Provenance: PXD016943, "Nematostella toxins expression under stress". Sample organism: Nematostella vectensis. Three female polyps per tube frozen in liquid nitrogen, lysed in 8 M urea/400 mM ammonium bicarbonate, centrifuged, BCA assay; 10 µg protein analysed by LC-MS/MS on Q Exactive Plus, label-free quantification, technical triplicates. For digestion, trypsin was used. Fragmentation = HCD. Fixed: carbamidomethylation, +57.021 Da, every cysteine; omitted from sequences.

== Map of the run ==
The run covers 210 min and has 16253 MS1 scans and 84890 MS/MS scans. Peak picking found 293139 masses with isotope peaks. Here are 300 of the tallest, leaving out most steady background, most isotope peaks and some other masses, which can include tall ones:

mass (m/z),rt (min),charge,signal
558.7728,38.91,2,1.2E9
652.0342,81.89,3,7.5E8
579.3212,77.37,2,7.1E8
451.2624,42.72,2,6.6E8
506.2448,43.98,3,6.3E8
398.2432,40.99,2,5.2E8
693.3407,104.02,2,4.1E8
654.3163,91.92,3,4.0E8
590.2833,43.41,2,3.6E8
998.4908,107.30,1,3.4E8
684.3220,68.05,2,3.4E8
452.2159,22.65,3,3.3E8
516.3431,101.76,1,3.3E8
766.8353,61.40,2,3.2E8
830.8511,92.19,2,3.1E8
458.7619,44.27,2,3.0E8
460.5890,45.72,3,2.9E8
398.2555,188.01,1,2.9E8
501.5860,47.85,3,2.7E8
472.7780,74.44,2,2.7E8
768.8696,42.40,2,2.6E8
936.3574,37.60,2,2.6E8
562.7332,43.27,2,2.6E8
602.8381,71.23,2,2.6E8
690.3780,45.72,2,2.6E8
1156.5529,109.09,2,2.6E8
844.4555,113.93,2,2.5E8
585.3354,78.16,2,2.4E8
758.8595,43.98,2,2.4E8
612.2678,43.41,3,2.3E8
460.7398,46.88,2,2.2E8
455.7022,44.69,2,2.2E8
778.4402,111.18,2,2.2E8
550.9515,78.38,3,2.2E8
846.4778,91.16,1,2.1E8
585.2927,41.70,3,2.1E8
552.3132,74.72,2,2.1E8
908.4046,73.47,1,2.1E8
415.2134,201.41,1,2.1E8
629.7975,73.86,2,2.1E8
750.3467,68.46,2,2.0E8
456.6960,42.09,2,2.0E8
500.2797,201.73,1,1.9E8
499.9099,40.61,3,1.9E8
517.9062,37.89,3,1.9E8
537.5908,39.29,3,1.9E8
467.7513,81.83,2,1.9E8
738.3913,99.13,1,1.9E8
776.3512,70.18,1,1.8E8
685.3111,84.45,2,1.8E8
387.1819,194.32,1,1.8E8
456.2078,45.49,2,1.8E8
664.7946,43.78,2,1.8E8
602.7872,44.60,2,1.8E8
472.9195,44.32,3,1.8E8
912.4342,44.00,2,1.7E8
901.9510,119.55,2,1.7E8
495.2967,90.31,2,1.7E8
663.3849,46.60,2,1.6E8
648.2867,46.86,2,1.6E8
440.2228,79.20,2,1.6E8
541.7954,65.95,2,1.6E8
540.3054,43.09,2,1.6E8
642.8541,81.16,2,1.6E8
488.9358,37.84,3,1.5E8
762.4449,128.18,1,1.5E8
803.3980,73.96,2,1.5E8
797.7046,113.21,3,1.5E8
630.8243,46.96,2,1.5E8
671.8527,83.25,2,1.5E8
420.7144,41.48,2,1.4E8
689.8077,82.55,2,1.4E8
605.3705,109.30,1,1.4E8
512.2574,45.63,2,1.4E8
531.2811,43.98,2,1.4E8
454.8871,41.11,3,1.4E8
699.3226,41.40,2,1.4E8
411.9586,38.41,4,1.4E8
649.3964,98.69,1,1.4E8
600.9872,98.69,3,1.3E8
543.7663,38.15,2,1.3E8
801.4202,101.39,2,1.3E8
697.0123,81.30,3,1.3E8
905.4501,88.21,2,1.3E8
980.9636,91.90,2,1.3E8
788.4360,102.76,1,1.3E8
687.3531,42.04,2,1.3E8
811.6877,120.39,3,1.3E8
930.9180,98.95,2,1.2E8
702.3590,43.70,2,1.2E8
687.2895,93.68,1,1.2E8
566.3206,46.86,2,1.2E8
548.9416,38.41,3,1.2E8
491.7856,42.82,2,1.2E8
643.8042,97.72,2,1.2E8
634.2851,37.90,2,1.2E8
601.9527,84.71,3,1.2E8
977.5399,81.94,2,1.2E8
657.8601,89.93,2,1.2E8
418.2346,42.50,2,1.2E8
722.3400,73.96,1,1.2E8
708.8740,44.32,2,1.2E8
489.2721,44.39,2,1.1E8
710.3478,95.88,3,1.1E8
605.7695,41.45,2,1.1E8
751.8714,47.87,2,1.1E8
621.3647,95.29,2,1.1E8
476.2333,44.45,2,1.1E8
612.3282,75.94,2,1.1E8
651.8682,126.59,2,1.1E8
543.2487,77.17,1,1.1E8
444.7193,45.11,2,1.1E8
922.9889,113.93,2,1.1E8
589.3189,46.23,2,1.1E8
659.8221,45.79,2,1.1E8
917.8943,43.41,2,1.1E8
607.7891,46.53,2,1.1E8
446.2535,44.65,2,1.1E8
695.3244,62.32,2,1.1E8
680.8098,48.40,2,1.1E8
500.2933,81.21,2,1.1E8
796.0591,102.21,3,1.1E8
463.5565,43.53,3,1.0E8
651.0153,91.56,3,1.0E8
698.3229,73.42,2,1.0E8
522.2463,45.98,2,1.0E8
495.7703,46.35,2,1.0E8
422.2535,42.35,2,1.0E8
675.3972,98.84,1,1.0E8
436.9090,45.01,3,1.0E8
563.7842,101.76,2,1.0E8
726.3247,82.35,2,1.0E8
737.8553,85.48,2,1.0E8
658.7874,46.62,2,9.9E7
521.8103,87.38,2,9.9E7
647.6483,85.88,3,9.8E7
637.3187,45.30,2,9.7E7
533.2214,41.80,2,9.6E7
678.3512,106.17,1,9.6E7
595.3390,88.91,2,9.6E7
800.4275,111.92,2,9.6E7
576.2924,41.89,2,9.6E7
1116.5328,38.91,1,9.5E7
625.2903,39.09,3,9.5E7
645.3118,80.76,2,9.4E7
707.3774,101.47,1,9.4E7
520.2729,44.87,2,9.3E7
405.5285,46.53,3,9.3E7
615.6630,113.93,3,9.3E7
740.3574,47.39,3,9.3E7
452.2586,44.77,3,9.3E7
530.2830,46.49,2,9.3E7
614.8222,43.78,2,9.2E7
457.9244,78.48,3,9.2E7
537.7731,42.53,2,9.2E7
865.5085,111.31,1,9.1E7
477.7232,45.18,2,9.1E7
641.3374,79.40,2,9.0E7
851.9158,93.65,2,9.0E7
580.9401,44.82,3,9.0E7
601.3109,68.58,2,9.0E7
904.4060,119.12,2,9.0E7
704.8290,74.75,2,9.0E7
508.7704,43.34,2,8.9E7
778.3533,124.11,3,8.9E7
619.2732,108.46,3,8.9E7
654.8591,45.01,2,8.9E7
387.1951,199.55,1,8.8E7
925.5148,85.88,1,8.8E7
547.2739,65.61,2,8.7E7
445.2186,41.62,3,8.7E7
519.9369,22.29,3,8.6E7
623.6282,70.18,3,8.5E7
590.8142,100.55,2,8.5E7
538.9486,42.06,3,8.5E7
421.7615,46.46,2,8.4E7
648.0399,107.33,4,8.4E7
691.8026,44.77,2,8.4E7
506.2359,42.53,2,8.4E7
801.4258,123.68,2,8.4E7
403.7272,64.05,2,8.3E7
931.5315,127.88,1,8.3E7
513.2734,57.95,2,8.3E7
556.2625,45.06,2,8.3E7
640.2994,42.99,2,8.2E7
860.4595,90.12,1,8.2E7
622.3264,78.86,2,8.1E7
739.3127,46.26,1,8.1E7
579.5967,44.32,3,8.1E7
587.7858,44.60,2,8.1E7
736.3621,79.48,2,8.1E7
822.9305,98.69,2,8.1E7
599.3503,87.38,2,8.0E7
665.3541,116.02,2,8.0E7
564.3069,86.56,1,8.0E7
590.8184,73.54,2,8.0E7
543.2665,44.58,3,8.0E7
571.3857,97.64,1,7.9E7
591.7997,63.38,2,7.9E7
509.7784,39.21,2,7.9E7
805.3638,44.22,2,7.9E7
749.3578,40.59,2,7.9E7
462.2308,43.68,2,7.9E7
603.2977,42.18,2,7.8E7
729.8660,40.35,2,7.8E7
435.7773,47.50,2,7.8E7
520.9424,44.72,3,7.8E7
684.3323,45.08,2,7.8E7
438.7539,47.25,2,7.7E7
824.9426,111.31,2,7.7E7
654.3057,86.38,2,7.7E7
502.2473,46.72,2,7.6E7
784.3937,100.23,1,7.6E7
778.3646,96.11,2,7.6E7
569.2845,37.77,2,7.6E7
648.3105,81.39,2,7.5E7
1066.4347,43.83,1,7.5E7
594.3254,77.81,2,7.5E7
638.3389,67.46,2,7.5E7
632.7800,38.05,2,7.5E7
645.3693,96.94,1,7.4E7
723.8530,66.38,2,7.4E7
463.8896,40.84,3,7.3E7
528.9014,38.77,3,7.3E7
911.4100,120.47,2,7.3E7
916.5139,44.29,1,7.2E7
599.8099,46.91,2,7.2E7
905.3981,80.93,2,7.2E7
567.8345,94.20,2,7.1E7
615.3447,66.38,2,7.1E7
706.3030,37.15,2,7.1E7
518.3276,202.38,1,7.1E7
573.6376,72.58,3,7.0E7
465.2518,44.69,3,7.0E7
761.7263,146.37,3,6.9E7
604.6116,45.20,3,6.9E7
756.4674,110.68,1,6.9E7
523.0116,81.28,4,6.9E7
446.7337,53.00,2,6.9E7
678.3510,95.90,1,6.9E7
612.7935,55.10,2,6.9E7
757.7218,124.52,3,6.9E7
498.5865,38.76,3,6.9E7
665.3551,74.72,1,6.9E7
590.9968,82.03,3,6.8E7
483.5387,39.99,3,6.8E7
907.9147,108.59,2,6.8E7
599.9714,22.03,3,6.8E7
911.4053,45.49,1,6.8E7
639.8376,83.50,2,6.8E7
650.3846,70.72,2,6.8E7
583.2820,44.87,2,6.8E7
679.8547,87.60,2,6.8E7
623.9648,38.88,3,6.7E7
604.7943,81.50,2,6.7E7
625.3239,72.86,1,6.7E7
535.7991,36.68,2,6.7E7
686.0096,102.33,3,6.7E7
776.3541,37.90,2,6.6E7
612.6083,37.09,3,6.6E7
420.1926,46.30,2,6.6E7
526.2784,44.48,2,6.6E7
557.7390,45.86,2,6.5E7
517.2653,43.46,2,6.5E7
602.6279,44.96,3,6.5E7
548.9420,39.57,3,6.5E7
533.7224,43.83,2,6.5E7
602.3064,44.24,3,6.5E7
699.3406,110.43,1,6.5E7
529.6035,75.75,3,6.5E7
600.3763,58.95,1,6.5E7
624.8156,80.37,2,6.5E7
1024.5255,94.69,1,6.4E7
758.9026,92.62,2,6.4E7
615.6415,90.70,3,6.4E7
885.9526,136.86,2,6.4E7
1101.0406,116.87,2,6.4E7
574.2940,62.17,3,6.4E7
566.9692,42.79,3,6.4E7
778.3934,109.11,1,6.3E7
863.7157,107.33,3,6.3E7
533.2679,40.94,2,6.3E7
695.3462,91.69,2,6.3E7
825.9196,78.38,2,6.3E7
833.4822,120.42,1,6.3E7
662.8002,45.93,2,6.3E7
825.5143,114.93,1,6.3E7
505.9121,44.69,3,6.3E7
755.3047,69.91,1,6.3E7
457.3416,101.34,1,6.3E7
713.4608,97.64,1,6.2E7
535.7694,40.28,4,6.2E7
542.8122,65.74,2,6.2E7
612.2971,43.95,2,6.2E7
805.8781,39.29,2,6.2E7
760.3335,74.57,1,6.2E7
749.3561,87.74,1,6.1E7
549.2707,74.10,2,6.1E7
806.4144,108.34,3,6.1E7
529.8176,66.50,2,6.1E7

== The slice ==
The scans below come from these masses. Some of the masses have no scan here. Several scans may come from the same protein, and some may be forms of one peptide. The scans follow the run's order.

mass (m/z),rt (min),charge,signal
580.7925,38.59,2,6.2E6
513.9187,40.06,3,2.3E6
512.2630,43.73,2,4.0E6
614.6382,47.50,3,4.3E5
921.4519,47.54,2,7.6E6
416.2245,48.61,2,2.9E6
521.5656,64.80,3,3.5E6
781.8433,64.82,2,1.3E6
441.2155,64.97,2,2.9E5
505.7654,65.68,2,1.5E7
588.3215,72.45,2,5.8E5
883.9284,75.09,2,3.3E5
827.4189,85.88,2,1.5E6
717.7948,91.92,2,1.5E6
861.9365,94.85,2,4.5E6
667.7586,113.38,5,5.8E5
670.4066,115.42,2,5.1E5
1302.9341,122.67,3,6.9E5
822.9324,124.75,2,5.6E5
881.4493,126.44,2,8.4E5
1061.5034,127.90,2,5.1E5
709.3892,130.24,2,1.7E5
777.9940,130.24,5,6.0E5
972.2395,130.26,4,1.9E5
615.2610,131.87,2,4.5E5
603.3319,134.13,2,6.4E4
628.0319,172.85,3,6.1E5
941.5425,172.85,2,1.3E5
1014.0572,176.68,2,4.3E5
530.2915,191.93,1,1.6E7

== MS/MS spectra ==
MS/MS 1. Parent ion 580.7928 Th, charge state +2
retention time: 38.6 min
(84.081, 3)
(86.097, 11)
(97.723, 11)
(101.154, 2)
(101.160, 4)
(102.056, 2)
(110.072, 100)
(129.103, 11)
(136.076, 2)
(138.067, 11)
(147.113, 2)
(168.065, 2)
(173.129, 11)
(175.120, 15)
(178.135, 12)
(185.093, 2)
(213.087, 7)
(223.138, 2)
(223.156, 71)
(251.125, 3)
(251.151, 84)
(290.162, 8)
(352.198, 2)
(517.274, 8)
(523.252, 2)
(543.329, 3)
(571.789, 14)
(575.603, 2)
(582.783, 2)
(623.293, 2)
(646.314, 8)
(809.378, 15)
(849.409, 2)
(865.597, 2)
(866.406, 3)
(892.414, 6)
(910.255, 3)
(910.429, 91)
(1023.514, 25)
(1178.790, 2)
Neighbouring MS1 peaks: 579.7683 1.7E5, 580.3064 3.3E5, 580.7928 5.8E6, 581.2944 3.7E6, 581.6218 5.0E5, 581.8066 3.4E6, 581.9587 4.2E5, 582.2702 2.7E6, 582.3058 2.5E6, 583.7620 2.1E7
First choice: HLTYENVER (0.99)
Matched peaks: imm. L/I 86.10; imm. E 102.06; imm. H 110.07; imm. Y 136.08; y1 175.12; a2 223.16; b2 251.15; b3 352.20; y4 517.27; p-H2O++ 571.79; y5 646.31; y6 809.38; y7-H2O 892.41; y7 910.43; y8 1023.51

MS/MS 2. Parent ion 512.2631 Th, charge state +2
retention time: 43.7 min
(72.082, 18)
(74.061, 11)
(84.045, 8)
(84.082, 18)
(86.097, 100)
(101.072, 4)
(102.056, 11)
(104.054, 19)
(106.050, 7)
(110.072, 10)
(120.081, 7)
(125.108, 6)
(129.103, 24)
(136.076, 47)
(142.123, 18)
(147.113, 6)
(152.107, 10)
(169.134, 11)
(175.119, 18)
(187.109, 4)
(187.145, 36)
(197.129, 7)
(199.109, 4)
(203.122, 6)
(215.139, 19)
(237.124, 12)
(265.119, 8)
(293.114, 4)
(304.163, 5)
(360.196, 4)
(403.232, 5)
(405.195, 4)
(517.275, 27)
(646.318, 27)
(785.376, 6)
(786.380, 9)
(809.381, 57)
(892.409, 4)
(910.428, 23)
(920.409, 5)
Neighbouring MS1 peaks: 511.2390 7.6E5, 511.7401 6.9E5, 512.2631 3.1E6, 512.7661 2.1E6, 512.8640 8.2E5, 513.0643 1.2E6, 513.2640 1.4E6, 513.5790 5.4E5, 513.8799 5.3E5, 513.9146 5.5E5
Against scan 1, this peptide measures about 137.06 Da lighter. Shared peaks include that scan's y1, y4, y5, y6 and y7. Shifted by that mass: that scan's b3 to 215.14 (b2 here).
First choice: LTYENVER (0.99)
Matched peaks: imm. V 72.08; imm. T 74.06; imm. E-H2O 84.05; imm. L/I 86.10; imm. E 102.06; imm. Y 136.08; y1 175.12; a2 187.15; b2-H2O 197.13; b2 215.14; int(TY-CO) 237.12; int(TY) 265.12; int(YE) 293.11; y2 304.16; b3-H2O 360.20; y3 403.23; y6++ 405.20; y4 517.28; y5 646.32; y6 809.38; y7 910.43

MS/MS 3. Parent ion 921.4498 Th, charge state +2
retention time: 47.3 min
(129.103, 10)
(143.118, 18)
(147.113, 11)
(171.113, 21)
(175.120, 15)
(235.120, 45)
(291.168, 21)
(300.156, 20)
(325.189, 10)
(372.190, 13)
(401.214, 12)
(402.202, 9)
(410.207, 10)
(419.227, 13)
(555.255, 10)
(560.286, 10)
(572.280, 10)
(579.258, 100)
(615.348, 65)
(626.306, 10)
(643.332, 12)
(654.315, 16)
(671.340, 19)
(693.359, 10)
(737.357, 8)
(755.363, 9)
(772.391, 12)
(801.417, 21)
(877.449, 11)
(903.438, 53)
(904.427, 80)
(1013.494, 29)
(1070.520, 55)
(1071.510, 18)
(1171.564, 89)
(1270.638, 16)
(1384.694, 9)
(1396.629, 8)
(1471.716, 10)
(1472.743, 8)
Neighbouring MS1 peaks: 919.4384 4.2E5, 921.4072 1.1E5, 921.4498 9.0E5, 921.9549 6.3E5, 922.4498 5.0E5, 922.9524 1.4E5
First choice: GLEASNVTGPDGEPVQGSK (0.99)
Matched peaks: y1-H2O 129.10; a2 143.12; y1 147.11; b2 171.11; y3 291.17; b3 300.16; int(PVQ) 325.19; int(ASNV) 372.19; y4-H2O 401.21; y4-NH3 402.20; y4 419.23; b6 572.28; y6 615.35; b7-NH3 654.32; b7 671.34; b8-NH3 755.36; b8 772.39; y8 801.42; y10 1013.49; y11 1070.52; y12 1171.56; y13 1270.64; y14 1384.69; y15 1471.72

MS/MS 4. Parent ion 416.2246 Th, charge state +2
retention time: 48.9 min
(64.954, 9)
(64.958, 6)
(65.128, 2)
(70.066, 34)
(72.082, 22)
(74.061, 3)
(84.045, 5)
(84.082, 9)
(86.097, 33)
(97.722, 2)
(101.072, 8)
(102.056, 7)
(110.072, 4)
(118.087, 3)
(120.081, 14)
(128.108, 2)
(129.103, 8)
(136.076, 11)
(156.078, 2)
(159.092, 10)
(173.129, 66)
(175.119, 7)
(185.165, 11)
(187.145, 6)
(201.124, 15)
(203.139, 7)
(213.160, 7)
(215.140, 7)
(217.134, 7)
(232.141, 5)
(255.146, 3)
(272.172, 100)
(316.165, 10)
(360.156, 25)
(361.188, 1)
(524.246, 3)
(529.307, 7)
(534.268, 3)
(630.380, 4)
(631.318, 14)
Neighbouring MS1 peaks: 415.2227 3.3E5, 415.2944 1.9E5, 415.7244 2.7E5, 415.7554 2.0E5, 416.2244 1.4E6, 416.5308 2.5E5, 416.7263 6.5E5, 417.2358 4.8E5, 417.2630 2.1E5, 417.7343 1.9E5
First choice: TVPFDPR (0.85)
Matched peaks: imm. P 70.07; imm. V 72.08; a1 74.06; imm. F 120.08; a2 173.13; y1 175.12; b2 201.12; y2-NH3 255.15; y2 272.17; y5++ 316.17; int(PFD) 360.16; y4 534.27; y5 631.32

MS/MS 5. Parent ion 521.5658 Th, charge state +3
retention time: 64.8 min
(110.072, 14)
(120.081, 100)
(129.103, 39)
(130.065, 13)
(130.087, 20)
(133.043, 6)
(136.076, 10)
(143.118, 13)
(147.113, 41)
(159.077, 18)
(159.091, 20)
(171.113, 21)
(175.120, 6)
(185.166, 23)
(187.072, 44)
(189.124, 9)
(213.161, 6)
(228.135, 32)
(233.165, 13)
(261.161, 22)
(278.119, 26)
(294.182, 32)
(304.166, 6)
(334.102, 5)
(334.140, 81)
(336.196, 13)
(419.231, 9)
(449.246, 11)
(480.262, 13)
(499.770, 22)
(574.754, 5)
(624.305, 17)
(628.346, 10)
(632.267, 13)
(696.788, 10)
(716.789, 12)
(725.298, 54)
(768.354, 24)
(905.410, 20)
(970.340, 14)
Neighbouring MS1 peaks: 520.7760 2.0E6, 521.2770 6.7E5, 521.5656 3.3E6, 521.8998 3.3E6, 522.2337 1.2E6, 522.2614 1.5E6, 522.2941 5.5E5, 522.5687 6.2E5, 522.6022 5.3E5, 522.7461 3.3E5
First choice: LGEDNEHCQWFK (0.99)
Matched peaks: imm. H 110.07; imm. F 120.08; y1-H2O 129.10; y1-NH3 130.09; imm. C(cam) 133.04; a2 143.12; y1 147.11; int(GE-CO) 159.08; imm. W 159.09; b2 171.11; int(GE) 187.07; y2 294.18; y3 480.26; y8++ 574.75; y9++ 632.27; y10++ 696.79; y11-NH3++ 716.79; y11++ 725.30; y5 768.35; y6 905.41

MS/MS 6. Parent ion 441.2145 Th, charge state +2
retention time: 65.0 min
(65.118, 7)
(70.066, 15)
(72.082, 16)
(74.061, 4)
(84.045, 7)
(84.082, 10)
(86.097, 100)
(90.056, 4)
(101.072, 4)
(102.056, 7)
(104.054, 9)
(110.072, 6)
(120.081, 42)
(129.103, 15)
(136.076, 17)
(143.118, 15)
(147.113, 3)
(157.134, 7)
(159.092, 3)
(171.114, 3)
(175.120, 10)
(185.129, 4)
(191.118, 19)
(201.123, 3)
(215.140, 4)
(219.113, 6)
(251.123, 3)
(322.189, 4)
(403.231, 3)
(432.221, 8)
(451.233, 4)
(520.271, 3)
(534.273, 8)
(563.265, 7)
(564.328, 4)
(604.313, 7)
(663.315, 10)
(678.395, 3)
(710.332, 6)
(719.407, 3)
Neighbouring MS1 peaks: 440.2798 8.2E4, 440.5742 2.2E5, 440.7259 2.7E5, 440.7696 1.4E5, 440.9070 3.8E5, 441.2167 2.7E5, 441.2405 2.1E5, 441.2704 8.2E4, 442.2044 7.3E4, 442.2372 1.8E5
First choice: AFEMIDR (0.55)
Matched peaks: imm. E-H2O 84.05; imm. L/I 86.10; imm. E 102.06; imm. M 104.05; imm. F 120.08; y1 175.12; a2 191.12; b2 219.11; y3 403.23; y4 534.27; y5 663.32

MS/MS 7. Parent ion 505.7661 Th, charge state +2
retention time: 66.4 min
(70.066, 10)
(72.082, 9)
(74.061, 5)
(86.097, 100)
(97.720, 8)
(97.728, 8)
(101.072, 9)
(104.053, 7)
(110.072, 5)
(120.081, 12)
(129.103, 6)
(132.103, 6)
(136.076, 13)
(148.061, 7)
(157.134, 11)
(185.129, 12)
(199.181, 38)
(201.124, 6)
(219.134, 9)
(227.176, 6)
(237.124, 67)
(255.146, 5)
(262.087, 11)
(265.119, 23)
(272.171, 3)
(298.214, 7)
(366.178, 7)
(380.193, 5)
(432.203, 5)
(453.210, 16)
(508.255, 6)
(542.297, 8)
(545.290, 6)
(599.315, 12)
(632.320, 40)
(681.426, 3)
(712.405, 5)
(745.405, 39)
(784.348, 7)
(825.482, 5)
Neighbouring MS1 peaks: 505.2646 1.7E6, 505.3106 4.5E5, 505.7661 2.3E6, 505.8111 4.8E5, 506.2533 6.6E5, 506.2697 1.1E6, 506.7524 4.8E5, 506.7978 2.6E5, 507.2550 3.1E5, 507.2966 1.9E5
First choice: TYISLCPR with an M+1 precursor (0.99)
Matched peaks: imm. P 70.07; a1 74.06; imm. L/I 86.10; imm. Y 136.08; int(IS) 201.12; a2 237.12; y2-NH3 255.15; b2 265.12; y2 272.17; y3 432.20; y4 545.29; y5 632.32; y6 745.41

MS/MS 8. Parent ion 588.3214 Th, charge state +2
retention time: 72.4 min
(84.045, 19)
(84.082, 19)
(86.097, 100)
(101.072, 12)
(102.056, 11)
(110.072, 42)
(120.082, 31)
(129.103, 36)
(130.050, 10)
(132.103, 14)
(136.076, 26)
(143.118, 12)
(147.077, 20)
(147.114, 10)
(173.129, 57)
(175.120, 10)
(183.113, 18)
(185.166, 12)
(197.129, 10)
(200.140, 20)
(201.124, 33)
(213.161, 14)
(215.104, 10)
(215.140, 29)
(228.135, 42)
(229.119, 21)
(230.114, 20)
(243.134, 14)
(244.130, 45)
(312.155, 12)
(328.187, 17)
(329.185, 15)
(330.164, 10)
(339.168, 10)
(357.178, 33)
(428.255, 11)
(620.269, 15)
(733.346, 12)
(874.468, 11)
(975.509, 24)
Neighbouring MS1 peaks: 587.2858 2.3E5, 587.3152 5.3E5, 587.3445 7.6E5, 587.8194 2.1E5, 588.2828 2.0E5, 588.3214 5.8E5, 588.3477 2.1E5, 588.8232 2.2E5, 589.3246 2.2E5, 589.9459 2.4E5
First choice: SITSEAELVAR (0.90)
Matched peaks: imm. E-H2O 84.05; imm. L/I 86.10; imm. E 102.06; a2 173.13; y1 175.12; b2-H2O 183.11; b2 201.12; y8 874.47; y9 975.51

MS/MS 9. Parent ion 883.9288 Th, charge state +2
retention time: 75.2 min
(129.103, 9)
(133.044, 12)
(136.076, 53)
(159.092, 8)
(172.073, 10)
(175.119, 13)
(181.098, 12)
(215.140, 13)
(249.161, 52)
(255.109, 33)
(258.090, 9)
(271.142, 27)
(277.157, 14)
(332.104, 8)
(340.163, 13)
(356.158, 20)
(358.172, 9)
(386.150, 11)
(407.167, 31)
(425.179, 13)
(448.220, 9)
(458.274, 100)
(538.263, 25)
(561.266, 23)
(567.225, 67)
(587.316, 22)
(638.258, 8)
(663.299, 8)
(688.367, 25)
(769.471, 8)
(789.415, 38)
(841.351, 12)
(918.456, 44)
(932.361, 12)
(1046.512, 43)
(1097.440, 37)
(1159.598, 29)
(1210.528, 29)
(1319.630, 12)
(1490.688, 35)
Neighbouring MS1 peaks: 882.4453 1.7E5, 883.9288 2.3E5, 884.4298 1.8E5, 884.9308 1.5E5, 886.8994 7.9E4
First choice: YLGNCLQETTEPSVR (0.99)
Matched peaks: imm. C(cam) 133.04; imm. Y 136.08; int(GN) 172.07; y1 175.12; a2 249.16; b2 277.16; int(GNC) 332.10; b4 448.22; y4 458.27; y5 587.32; y6 688.37; y7 789.42; y8 918.46; y9 1046.51; y10 1159.60; y11 1319.63; y13 1490.69

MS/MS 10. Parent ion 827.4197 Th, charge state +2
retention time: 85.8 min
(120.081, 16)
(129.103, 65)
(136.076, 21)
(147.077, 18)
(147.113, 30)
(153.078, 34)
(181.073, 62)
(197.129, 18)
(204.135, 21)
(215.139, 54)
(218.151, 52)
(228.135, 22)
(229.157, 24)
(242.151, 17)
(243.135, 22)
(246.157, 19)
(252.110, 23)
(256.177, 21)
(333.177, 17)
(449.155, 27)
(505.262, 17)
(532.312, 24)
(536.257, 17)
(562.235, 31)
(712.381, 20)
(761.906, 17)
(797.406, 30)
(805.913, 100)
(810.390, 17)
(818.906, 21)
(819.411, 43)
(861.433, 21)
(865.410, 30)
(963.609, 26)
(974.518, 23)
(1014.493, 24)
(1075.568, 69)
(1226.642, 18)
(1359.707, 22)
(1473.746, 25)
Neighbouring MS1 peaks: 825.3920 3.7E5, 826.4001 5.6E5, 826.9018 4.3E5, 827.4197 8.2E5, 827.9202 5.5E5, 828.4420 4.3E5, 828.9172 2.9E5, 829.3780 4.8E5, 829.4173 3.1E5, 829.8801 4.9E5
First choice: [Carbamyl]-HNGNITLDDVTNVAK (0.90)
Matched peaks: y1-H2O 129.10; y1 147.11; a1 153.08; b1 181.07; y2 218.15; b4-NH3 449.16; y5 532.31; b5-NH3 562.24; p-NH3++ 818.91; y8 861.43; y9 974.52; y10 1075.57; y13 1359.71; y14 1473.75

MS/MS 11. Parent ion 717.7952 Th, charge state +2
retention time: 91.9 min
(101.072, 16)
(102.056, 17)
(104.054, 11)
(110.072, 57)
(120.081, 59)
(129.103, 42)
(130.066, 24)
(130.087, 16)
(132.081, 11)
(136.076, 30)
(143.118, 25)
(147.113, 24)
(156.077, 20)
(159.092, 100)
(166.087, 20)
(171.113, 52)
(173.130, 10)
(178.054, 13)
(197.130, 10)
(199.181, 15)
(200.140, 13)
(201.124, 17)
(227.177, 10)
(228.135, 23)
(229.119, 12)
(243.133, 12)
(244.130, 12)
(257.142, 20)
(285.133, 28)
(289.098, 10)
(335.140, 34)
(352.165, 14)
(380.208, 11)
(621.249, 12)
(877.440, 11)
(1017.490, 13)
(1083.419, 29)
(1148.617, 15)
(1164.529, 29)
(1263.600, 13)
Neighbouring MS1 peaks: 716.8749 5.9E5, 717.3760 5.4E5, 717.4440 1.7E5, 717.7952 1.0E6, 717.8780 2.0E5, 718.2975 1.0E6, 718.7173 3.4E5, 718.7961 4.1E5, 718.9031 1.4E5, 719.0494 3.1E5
Relative to scan 5, this peptide measures about 128.10 Da lighter. The peaks in common include that scan's b2. Shifted by that mass: that scan's y2 to 166.09 (y1 here), y3 to 352.17 (y2 here).
First choice: LGEDNEHCQWF (0.50)
Matched peaks: imm. Q 101.07; imm. E 102.06; imm. H 110.07; imm. F 120.08; a2 143.12; imm. W 159.09; y1 166.09; b2 171.11; y2 352.17; b9 1083.42

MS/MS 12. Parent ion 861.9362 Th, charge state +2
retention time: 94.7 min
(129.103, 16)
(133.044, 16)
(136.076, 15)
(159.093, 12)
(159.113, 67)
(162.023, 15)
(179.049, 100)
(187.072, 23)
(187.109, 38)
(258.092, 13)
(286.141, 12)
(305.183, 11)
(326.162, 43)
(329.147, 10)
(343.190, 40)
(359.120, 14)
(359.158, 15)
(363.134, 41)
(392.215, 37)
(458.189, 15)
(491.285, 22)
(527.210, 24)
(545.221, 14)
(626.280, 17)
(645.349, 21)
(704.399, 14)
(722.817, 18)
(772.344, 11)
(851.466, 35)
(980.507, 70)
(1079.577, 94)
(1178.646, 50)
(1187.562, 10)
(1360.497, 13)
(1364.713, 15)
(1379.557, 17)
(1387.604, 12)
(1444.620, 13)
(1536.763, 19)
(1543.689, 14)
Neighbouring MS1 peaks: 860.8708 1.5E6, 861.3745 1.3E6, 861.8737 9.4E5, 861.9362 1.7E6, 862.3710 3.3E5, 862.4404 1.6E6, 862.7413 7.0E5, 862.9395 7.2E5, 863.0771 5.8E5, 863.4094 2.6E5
First choice: SVGDGEVVEFNVVSGTK (0.99)
Matched peaks: y1-H2O 129.10; a2 159.11; int(GE) 187.07; b2 187.11; int(GEV) 286.14; y3 305.18; int(VGDG) 329.15; int(GDGE) 359.12; b4 359.16; y4 392.22; y5 491.29; b6-H2O 527.21; b6 545.22; b7-H2O 626.28; y12-H2O++ 645.35; y7 704.40; y8 851.47; y9 980.51; y10 1079.58; y11 1178.65; y13 1364.71; y15 1536.76

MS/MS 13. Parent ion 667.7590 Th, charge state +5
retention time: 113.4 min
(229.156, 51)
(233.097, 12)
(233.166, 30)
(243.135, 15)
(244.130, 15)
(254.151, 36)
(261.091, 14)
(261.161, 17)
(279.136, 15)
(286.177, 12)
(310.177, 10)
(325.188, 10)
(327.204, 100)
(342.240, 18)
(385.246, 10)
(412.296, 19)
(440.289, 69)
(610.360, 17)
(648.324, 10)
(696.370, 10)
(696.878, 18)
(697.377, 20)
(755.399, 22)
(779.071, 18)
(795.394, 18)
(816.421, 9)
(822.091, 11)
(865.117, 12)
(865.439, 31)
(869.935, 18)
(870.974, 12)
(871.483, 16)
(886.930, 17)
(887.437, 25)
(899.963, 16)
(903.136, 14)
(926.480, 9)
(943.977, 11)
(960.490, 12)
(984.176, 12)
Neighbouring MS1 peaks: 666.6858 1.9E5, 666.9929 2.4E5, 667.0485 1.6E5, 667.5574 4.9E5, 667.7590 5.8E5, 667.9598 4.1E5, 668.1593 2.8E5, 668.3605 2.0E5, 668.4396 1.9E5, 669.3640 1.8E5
First choice: ATVIATAIEEAGGLDKIELLQHHQNEEIYK with an M+1 precursor (0.90)
Matched peaks: int(ATA) 244.13; b3-H2O 254.15; int(IAT) 286.18; y2 310.18; b4 385.25; b7-H2O 610.36; y19+++ 755.40; y20+++ 779.07; y6 795.39; y21+++ 822.09; y24+++ 926.48

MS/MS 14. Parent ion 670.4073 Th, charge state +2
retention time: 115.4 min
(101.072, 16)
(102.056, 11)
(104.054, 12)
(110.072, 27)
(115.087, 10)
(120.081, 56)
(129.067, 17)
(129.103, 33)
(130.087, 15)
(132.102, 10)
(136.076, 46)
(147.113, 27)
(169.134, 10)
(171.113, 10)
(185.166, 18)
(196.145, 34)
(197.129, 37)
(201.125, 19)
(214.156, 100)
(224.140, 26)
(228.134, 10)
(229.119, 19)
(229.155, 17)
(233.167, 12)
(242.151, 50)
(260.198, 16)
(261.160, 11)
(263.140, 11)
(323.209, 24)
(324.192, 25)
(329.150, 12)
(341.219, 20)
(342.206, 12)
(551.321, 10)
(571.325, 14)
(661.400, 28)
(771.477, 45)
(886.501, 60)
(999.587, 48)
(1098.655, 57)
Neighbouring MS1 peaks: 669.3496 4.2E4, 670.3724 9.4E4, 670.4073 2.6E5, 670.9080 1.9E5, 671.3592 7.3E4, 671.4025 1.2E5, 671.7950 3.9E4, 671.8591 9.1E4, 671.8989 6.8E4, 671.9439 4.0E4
First choice: QIVLDGLNNILK (0.99)
Matched peaks: a1 101.07; y1-H2O 129.10; y1-NH3 130.09; y1 147.11; int(GL) 171.11; int(LD-CO) 201.13; a2 214.16; b2-H2O 224.14; int(LN) 228.13; int(LD) 229.12; b2 242.15; y2 260.20; b3-H2O 323.21; b3-NH3 324.19; b3 341.22; b5-H2O 551.32; p-H2O++ 661.40; y7 771.48; y8 886.50; y9 999.59; y10 1098.66

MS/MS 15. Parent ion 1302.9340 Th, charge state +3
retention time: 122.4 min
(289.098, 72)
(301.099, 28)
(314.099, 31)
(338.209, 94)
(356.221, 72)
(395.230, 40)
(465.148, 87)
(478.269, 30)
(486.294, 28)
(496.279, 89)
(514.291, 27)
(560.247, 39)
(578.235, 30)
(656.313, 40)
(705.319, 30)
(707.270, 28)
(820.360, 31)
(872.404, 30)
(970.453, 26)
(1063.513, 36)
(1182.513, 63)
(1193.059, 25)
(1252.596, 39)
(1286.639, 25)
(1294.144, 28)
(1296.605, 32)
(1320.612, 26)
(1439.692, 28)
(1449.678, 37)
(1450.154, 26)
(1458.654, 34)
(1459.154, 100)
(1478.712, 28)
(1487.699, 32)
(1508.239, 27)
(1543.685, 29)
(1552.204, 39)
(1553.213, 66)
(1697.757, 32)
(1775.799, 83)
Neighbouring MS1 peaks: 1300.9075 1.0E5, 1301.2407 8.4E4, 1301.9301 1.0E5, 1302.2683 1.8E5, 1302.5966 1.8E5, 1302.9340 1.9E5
First choice: EILGTCQSVGCTVDGMAPHDVIDKIN[Deamidated]SGEIEIEDSD with an M+2 precursor (0.85)
Matched peaks: int(CQ) 289.10; b3-H2O 338.21; b3 356.22; b4-H2O 395.23; y4 465.15; a5 486.29; b5-H2O 496.28; b5 514.29; y5 578.24; b6-H2O 656.31; y6 707.27; y7 820.36; b8-NH3 872.40; b9-H2O 970.45; y19++ 1063.51; y22++ 1193.06; p-NH3+++ 1296.61; y13 1449.68; b27++ 1450.15; y27++ 1459.15; b28++ 1478.71; y29-NH3++ 1543.69; y29++ 1552.20

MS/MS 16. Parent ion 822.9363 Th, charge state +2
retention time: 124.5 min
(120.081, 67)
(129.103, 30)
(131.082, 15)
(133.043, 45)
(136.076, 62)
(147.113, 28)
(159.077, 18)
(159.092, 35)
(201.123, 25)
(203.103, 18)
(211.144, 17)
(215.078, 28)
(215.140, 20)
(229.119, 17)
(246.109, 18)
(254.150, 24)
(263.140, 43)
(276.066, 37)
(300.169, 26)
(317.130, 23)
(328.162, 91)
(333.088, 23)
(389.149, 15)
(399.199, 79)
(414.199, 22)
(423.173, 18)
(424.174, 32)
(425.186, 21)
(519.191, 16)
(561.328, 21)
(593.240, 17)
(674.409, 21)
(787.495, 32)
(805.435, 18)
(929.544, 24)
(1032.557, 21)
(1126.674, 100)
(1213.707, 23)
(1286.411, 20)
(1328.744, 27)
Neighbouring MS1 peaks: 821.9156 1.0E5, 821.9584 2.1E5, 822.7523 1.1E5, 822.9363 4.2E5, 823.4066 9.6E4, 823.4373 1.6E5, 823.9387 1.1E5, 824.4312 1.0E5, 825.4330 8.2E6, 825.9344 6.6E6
First choice: VGCDSPEILIDSLVK (0.99)
Matched peaks: a2 129.10; imm. C(cam) 133.04; y1 147.11; b3 317.13; int(GCD) 333.09; b5 519.19; y5 561.33; y6 674.41; y7 787.50; y10 1126.67; y11 1213.71; y12 1328.74

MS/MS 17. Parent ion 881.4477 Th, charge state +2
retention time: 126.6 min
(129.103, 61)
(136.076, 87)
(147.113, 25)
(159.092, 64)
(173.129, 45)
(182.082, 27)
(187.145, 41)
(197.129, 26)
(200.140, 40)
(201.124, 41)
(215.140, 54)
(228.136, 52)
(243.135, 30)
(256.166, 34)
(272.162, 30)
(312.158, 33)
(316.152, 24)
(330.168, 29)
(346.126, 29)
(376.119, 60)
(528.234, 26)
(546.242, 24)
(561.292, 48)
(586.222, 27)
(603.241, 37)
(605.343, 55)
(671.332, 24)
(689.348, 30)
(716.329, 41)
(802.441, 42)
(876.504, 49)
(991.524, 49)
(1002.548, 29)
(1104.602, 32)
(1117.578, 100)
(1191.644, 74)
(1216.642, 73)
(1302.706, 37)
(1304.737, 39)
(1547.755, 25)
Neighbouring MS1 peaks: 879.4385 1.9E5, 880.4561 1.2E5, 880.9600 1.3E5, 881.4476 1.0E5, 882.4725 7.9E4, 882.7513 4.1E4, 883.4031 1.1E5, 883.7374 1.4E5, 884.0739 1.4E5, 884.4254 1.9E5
First choice: LTDSEVDSLIQGLEDK (0.99)
Matched peaks: y1-H2O 129.10; y1 147.11; a2 187.15; b2-H2O 197.13; b2 215.14; b3-H2O 312.16; int(SEV) 316.15; b3 330.17; b5-H2O 528.23; b5 546.24; y5 561.29; y6-H2O 671.33; y6 689.35; y7 802.44; y9 1002.55; y10 1117.58; y11 1216.64; y14 1547.76

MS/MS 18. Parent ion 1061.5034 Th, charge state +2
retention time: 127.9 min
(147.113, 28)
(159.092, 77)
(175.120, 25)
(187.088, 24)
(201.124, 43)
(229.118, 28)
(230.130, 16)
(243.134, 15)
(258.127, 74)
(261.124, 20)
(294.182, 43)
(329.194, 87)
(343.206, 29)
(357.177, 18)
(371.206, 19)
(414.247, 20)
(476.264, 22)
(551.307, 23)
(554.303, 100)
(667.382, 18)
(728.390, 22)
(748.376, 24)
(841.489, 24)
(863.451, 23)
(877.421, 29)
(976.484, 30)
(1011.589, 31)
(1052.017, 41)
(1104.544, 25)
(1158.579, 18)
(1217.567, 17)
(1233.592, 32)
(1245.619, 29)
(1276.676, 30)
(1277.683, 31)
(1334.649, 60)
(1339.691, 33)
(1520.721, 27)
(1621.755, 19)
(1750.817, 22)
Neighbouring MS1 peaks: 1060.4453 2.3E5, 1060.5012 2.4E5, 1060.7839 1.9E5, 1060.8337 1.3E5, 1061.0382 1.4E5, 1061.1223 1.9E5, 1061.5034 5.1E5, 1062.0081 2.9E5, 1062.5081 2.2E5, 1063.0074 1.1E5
First choice: AWIETWTEQVENGTFPGR with an M+1 precursor (0.90)
Matched peaks: imm. W 159.09; y1 175.12; int(VE-CO) 201.12; int(VE) 229.12; a2 230.13; int(IE) 243.13; b2 258.13; y3 329.19; int(EQV) 357.18; b3 371.21; y4 476.26; y7 748.38; y8 877.42; y9 976.48; p-H2O++ 1052.02; y10 1104.54; y11 1233.59; y12 1334.65; y13 1520.72; y14 1621.76; y15 1750.82

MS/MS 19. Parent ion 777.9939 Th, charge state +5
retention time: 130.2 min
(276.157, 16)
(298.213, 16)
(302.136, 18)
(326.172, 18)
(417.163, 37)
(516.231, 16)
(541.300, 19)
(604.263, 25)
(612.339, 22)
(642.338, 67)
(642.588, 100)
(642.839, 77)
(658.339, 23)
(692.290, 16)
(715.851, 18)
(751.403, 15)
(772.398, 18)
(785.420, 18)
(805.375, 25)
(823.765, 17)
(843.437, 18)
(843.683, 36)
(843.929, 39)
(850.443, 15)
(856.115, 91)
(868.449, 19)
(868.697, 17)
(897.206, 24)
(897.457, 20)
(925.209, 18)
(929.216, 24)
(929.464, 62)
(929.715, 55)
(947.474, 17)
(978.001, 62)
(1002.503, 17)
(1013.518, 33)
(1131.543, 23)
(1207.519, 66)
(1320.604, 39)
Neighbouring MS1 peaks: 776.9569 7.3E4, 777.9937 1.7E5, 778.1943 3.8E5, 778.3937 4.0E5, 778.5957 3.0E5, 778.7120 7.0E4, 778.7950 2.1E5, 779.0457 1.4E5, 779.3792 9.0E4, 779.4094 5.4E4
First choice: TAEDVGFDKEDIPDLSKAPNSLLDALENHYQALEK (0.99)
Matched peaks: y2 276.16; b3 302.14; int(DIP) 326.17; b4 417.16; b5 516.23; int(PDLSK) 541.30; b11++ 604.26; int(PDLSKA) 612.34; y11++ 658.34; y12++ 715.85; y6 751.40; y13++ 772.40; y21+++ 785.42; y22+++ 823.77; y23+++ 856.12; y16++ 929.46; y17++ 978.00; y8 1002.50; y18++ 1013.52; y9 1131.54; b11 1207.52; b12 1320.60

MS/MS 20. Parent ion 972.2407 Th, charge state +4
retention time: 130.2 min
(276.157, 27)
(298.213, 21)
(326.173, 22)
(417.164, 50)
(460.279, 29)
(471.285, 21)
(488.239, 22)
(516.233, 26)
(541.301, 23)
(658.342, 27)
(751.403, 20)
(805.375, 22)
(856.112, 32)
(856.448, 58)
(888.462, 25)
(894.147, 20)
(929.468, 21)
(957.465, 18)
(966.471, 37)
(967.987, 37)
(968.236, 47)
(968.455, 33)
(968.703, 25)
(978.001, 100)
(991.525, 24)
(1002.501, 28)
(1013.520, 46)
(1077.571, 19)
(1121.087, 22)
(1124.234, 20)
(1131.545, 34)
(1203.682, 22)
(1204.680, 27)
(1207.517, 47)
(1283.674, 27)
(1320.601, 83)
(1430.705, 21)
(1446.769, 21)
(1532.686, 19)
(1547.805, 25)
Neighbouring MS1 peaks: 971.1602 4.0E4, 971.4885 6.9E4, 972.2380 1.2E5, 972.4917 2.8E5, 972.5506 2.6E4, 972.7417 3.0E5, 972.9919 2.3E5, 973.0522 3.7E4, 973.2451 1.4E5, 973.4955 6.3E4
The same neutral mass as scan 19, at another charge and at about the same time. Shared peaks include scan 19's y6, y8, y9, y11++, y16++, y17++, y18++ and y23+++.
First choice: TAEDVGFDKEDIPDLSKAPNSLLDALENHYQALEK (0.99)
Matched peaks: y2 276.16; int(DIP) 326.17; b4 417.16; y4 460.28; a5 488.24; b5 516.23; int(PDLSK) 541.30; y11++ 658.34; y6 751.40; y23+++ 856.11; y23+++ isotope 856.45; y7 888.46; y16++ 929.47; b18-H2O++ 957.47; b18++ 966.47; p-NH3++++ 967.99; p-NH3++++ isotope 968.24; y17++ 978.00; y8 1002.50; y18++ 1013.52; y19++ 1077.57; y20++ 1121.09; y30+++ 1124.23; y9 1131.55; b11 1207.52; y23++ 1283.67; b12 1320.60; y12 1430.71; b14 1532.69

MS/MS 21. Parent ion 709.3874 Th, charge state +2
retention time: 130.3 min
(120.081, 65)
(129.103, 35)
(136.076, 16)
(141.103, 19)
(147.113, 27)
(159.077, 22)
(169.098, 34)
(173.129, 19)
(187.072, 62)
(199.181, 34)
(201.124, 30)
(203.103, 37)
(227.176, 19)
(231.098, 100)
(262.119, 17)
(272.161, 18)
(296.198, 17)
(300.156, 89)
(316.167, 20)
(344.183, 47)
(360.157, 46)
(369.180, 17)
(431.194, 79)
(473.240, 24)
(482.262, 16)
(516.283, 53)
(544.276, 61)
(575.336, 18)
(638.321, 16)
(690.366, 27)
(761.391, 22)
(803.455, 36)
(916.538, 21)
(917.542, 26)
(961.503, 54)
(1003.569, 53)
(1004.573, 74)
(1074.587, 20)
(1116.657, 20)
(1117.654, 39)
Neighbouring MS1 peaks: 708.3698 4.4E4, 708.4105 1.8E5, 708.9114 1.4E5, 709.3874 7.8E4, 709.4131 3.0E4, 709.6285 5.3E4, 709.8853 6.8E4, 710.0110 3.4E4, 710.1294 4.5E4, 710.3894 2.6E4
First choice: TELISLADLWEK (0.90)
Matched peaks: y1-H2O 129.10; y1 147.11; a2 203.10; b2 231.10; int(SLA) 272.16; int(LAD) 300.16; b3 344.18; y6 761.39; y8 961.50; y9 1074.59

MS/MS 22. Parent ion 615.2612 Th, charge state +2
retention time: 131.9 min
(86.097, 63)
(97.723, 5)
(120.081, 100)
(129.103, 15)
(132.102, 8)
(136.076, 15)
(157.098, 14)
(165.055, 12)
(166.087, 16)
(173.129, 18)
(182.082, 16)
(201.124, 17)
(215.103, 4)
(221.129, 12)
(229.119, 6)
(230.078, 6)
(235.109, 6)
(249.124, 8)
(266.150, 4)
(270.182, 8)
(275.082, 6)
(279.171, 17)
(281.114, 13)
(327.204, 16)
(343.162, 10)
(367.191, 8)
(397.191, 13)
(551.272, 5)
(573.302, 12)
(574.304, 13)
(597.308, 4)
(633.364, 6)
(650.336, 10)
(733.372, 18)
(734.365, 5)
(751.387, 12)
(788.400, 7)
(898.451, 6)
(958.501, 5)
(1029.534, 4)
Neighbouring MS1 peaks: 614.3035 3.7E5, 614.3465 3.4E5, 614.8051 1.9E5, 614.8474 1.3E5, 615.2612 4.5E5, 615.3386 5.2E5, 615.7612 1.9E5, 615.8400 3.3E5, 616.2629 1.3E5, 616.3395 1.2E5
First choice: NCWQNFVDF (0.45)
Matched peaks: imm. F 120.08; y1 166.09; b2 275.08; y2 281.11

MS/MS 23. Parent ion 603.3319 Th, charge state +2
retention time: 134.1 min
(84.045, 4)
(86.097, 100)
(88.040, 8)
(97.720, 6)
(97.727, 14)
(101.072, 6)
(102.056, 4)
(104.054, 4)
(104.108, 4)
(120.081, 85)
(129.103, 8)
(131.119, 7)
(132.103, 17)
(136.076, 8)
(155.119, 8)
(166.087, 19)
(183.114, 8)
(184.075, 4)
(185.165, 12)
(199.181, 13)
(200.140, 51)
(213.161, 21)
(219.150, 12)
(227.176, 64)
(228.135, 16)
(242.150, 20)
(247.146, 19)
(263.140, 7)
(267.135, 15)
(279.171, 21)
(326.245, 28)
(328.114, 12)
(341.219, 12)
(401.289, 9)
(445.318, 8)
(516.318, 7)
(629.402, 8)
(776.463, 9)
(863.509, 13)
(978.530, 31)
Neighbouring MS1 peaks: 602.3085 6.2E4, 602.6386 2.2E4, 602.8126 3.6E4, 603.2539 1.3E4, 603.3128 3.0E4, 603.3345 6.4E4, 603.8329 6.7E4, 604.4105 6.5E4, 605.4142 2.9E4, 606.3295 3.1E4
First choice: NLDSFLDLIR (0.99)
Matched peaks: imm. L/I 86.10; imm. D 88.04; imm. F 120.08; int(LI-CO) 199.18; a2 200.14; int(LI) 227.18; b2 228.14; y3 401.29; y4 516.32; y5 629.40; y6 776.46; y7 863.51; y8 978.53

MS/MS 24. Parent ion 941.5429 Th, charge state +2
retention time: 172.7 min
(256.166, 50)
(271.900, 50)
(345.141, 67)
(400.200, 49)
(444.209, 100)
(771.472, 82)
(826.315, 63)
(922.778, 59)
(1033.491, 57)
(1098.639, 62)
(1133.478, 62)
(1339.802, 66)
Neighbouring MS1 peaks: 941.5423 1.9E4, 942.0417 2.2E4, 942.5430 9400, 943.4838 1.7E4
First choice: DTQVVQIVLDGLNNILK (0.90)
Matched peaks: b3 345.14; b4 444.21; y7 771.47; y12 1339.80

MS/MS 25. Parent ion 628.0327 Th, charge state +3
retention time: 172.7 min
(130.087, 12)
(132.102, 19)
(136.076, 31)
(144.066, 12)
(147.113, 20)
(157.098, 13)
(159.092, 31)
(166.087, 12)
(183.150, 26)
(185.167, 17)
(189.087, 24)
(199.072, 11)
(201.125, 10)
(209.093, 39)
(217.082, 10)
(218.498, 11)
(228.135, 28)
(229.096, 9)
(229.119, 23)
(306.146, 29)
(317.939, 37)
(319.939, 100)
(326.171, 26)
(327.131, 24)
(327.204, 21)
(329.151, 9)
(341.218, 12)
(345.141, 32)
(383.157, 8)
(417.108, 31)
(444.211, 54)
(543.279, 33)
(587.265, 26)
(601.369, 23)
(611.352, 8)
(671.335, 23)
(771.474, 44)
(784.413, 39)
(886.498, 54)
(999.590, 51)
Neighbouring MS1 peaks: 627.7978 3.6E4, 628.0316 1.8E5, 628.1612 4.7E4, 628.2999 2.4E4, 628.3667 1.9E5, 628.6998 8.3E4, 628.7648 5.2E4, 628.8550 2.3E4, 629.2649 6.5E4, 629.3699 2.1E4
Same neutral mass as scan 24, at another charge and at about the same time. Shared peaks include scan 24's b3, b4 and y7.
First choice: DTQVVQIVLDGLNNILK (0.99)
Matched peaks: y1-NH3 130.09; y1 147.11; a2 189.09; b2-H2O 199.07; int(LD-CO) 201.13; b2 217.08; int(QV) 228.14; int(NN) 229.10; int(LD) 229.12; b3-H2O 327.13; int(QVV) 327.20; int(VQI) 341.22; b3 345.14; b4 444.21; b5 543.28; y5 601.37; b6 671.34; y7 771.47; b7 784.41; y8 886.50; y9 999.59

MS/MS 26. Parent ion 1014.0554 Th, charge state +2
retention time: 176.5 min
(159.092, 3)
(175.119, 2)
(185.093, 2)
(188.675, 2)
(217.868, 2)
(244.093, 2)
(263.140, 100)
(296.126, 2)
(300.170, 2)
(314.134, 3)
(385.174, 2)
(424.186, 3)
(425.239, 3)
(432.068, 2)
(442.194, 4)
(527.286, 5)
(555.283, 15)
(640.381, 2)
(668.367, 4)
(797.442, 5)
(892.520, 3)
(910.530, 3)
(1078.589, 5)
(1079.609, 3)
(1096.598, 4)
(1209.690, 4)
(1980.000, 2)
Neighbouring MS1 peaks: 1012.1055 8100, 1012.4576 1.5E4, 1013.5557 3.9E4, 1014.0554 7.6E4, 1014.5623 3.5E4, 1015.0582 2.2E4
First choice: none found

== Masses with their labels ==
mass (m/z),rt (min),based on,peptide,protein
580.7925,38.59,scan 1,HLTYENVER,Ras-related protein Rab-11A (A7ST02)
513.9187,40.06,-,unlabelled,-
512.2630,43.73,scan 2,LTYENVER,Ras-related protein Rab-11A (A7ST02)
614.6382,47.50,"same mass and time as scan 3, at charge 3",GLEASNVTGPDGEPVQGSK,CSD domain-containing protein (A7S475)
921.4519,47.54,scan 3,GLEASNVTGPDGEPVQGSK,CSD domain-containing protein (A7S475)
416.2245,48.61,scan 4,TVPFDPR,Cytochrome c oxidase subunit (A7RJL7)
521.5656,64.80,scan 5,LGEDNEHCQWFK,Cytochrome c oxidase subunit (A7RJL7)
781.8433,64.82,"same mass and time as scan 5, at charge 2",LGEDNEHCQWFK,Cytochrome c oxidase subunit (A7RJL7)
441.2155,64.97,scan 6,AFEMIDR (uncertain),"Uncharacterized protein (A7T4F4), if the peptide is right"
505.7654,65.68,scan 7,TYISLCPR with an M+1 precursor,Cytochrome c oxidase subunit (A7RJL7)
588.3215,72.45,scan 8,SITSEAELVAR,Rab GTPase-activating protein 1 (A7SQA7)
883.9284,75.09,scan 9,YLGNCLQETTEPSVR,Uncharacterized protein (A7SUN8)
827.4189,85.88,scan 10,[Carbamyl]-HNGNITLDDVTNVAK,Large ribosomal subunit protein uL11 (A7REW3)
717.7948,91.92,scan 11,LGEDNEHCQWF (uncertain),"Cytochrome c oxidase subunit (A7RJL7), if the peptide is right"
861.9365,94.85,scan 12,SVGDGEVVEFNVVSGTK,CSD domain-containing protein (A7S475)
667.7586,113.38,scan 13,ATVIATAIEEAGGLDKIELLQHHQNEEIYK with an M+1 precursor,Uncharacterized protein (A7T4F4)
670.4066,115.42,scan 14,QIVLDGLNNILK,Uncharacterized protein (A7T4F4)
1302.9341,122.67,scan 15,EILGTCQSVGCTVDGMAPHDVIDKIN[Deamidated]SGEIEIEDSD with an M+2 precursor,Large ribosomal subunit protein uL11 (A7REW3)
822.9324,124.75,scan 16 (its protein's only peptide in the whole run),VGCDSPEILIDSLVK,Calcineurin-like phosphoesterase domain-containing protein (A7RNV6) (rests on one peptide)
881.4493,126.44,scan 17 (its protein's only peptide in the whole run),LTDSEVDSLIQGLEDK,EF-hand domain-containing protein (A7SG62) (rests on one peptide)
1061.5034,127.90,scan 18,AWIETWTEQVENGTFPGR with an M+1 precursor,Cytochrome c oxidase subunit (A7RJL7)
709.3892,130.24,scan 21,TELISLADLWEK,Uncharacterized protein (A7SUN8)
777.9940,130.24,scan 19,TAEDVGFDKEDIPDLSKAPNSLLDALENHYQALEK,ENTH domain-containing protein (A7SS13)
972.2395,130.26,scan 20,TAEDVGFDKEDIPDLSKAPNSLLDALENHYQALEK,ENTH domain-containing protein (A7SS13)
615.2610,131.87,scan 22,NCWQNFVDF (only a guess),"Cytochrome c oxidase subunit (A7RJL7), if the peptide is right"
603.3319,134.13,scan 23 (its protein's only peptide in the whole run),NLDSFLDLIR,Amino acid transporter (A7SED2) (rests on one peptide)
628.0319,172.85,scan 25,DTQVVQIVLDGLNNILK,Uncharacterized protein (A7T4F4)
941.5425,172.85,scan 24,DTQVVQIVLDGLNNILK,Uncharacterized protein (A7T4F4)
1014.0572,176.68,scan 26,unlabelled,-
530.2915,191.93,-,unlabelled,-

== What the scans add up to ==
- Scans 1 and 2: 2 peptides of Ras-related protein Rab-11A (NEMVEDRAFT_v1g193205, A7ST02). These scans cover residues 96-104 of its 218 residues.
- Scans 3 and 12: 2 peptides of CSD domain-containing protein (NEMVEDRAFT_v1g104083, A7S475). These scans cover residues 51-86 of its 98 residues.
- Scans 4, 5, 7 and 18: 4 peptides of Cytochrome c oxidase subunit (NEMVEDRAFT_v1g236414, A7RJL7). These scans cover residues 13-19, 43-54 and 56-81 of its 82 residues. Scans 11 and 22 may belong here too.
- Scans 9 and 21: 2 peptides of Uncharacterized protein (NEMVEDRAFT_v1g247512, A7SUN8). These scans cover residues 176-190 and 413-424 of its 450 residues.
- Scans 10 and 15: 2 peptides of Large ribosomal subunit protein uL11 (NEMVEDRAFT_v1g176975, A7REW3). These scans cover residues 100-114 and 131-166 of its 166 residues.
- Scans 13, 14, 24 and 25: 3 peptides of Uncharacterized protein (NEMVEDRAFT_v1g488, A7T4F4). These scans cover residues 313-329 and 335-364 of its 375 residues. Scan 6 may belong here too.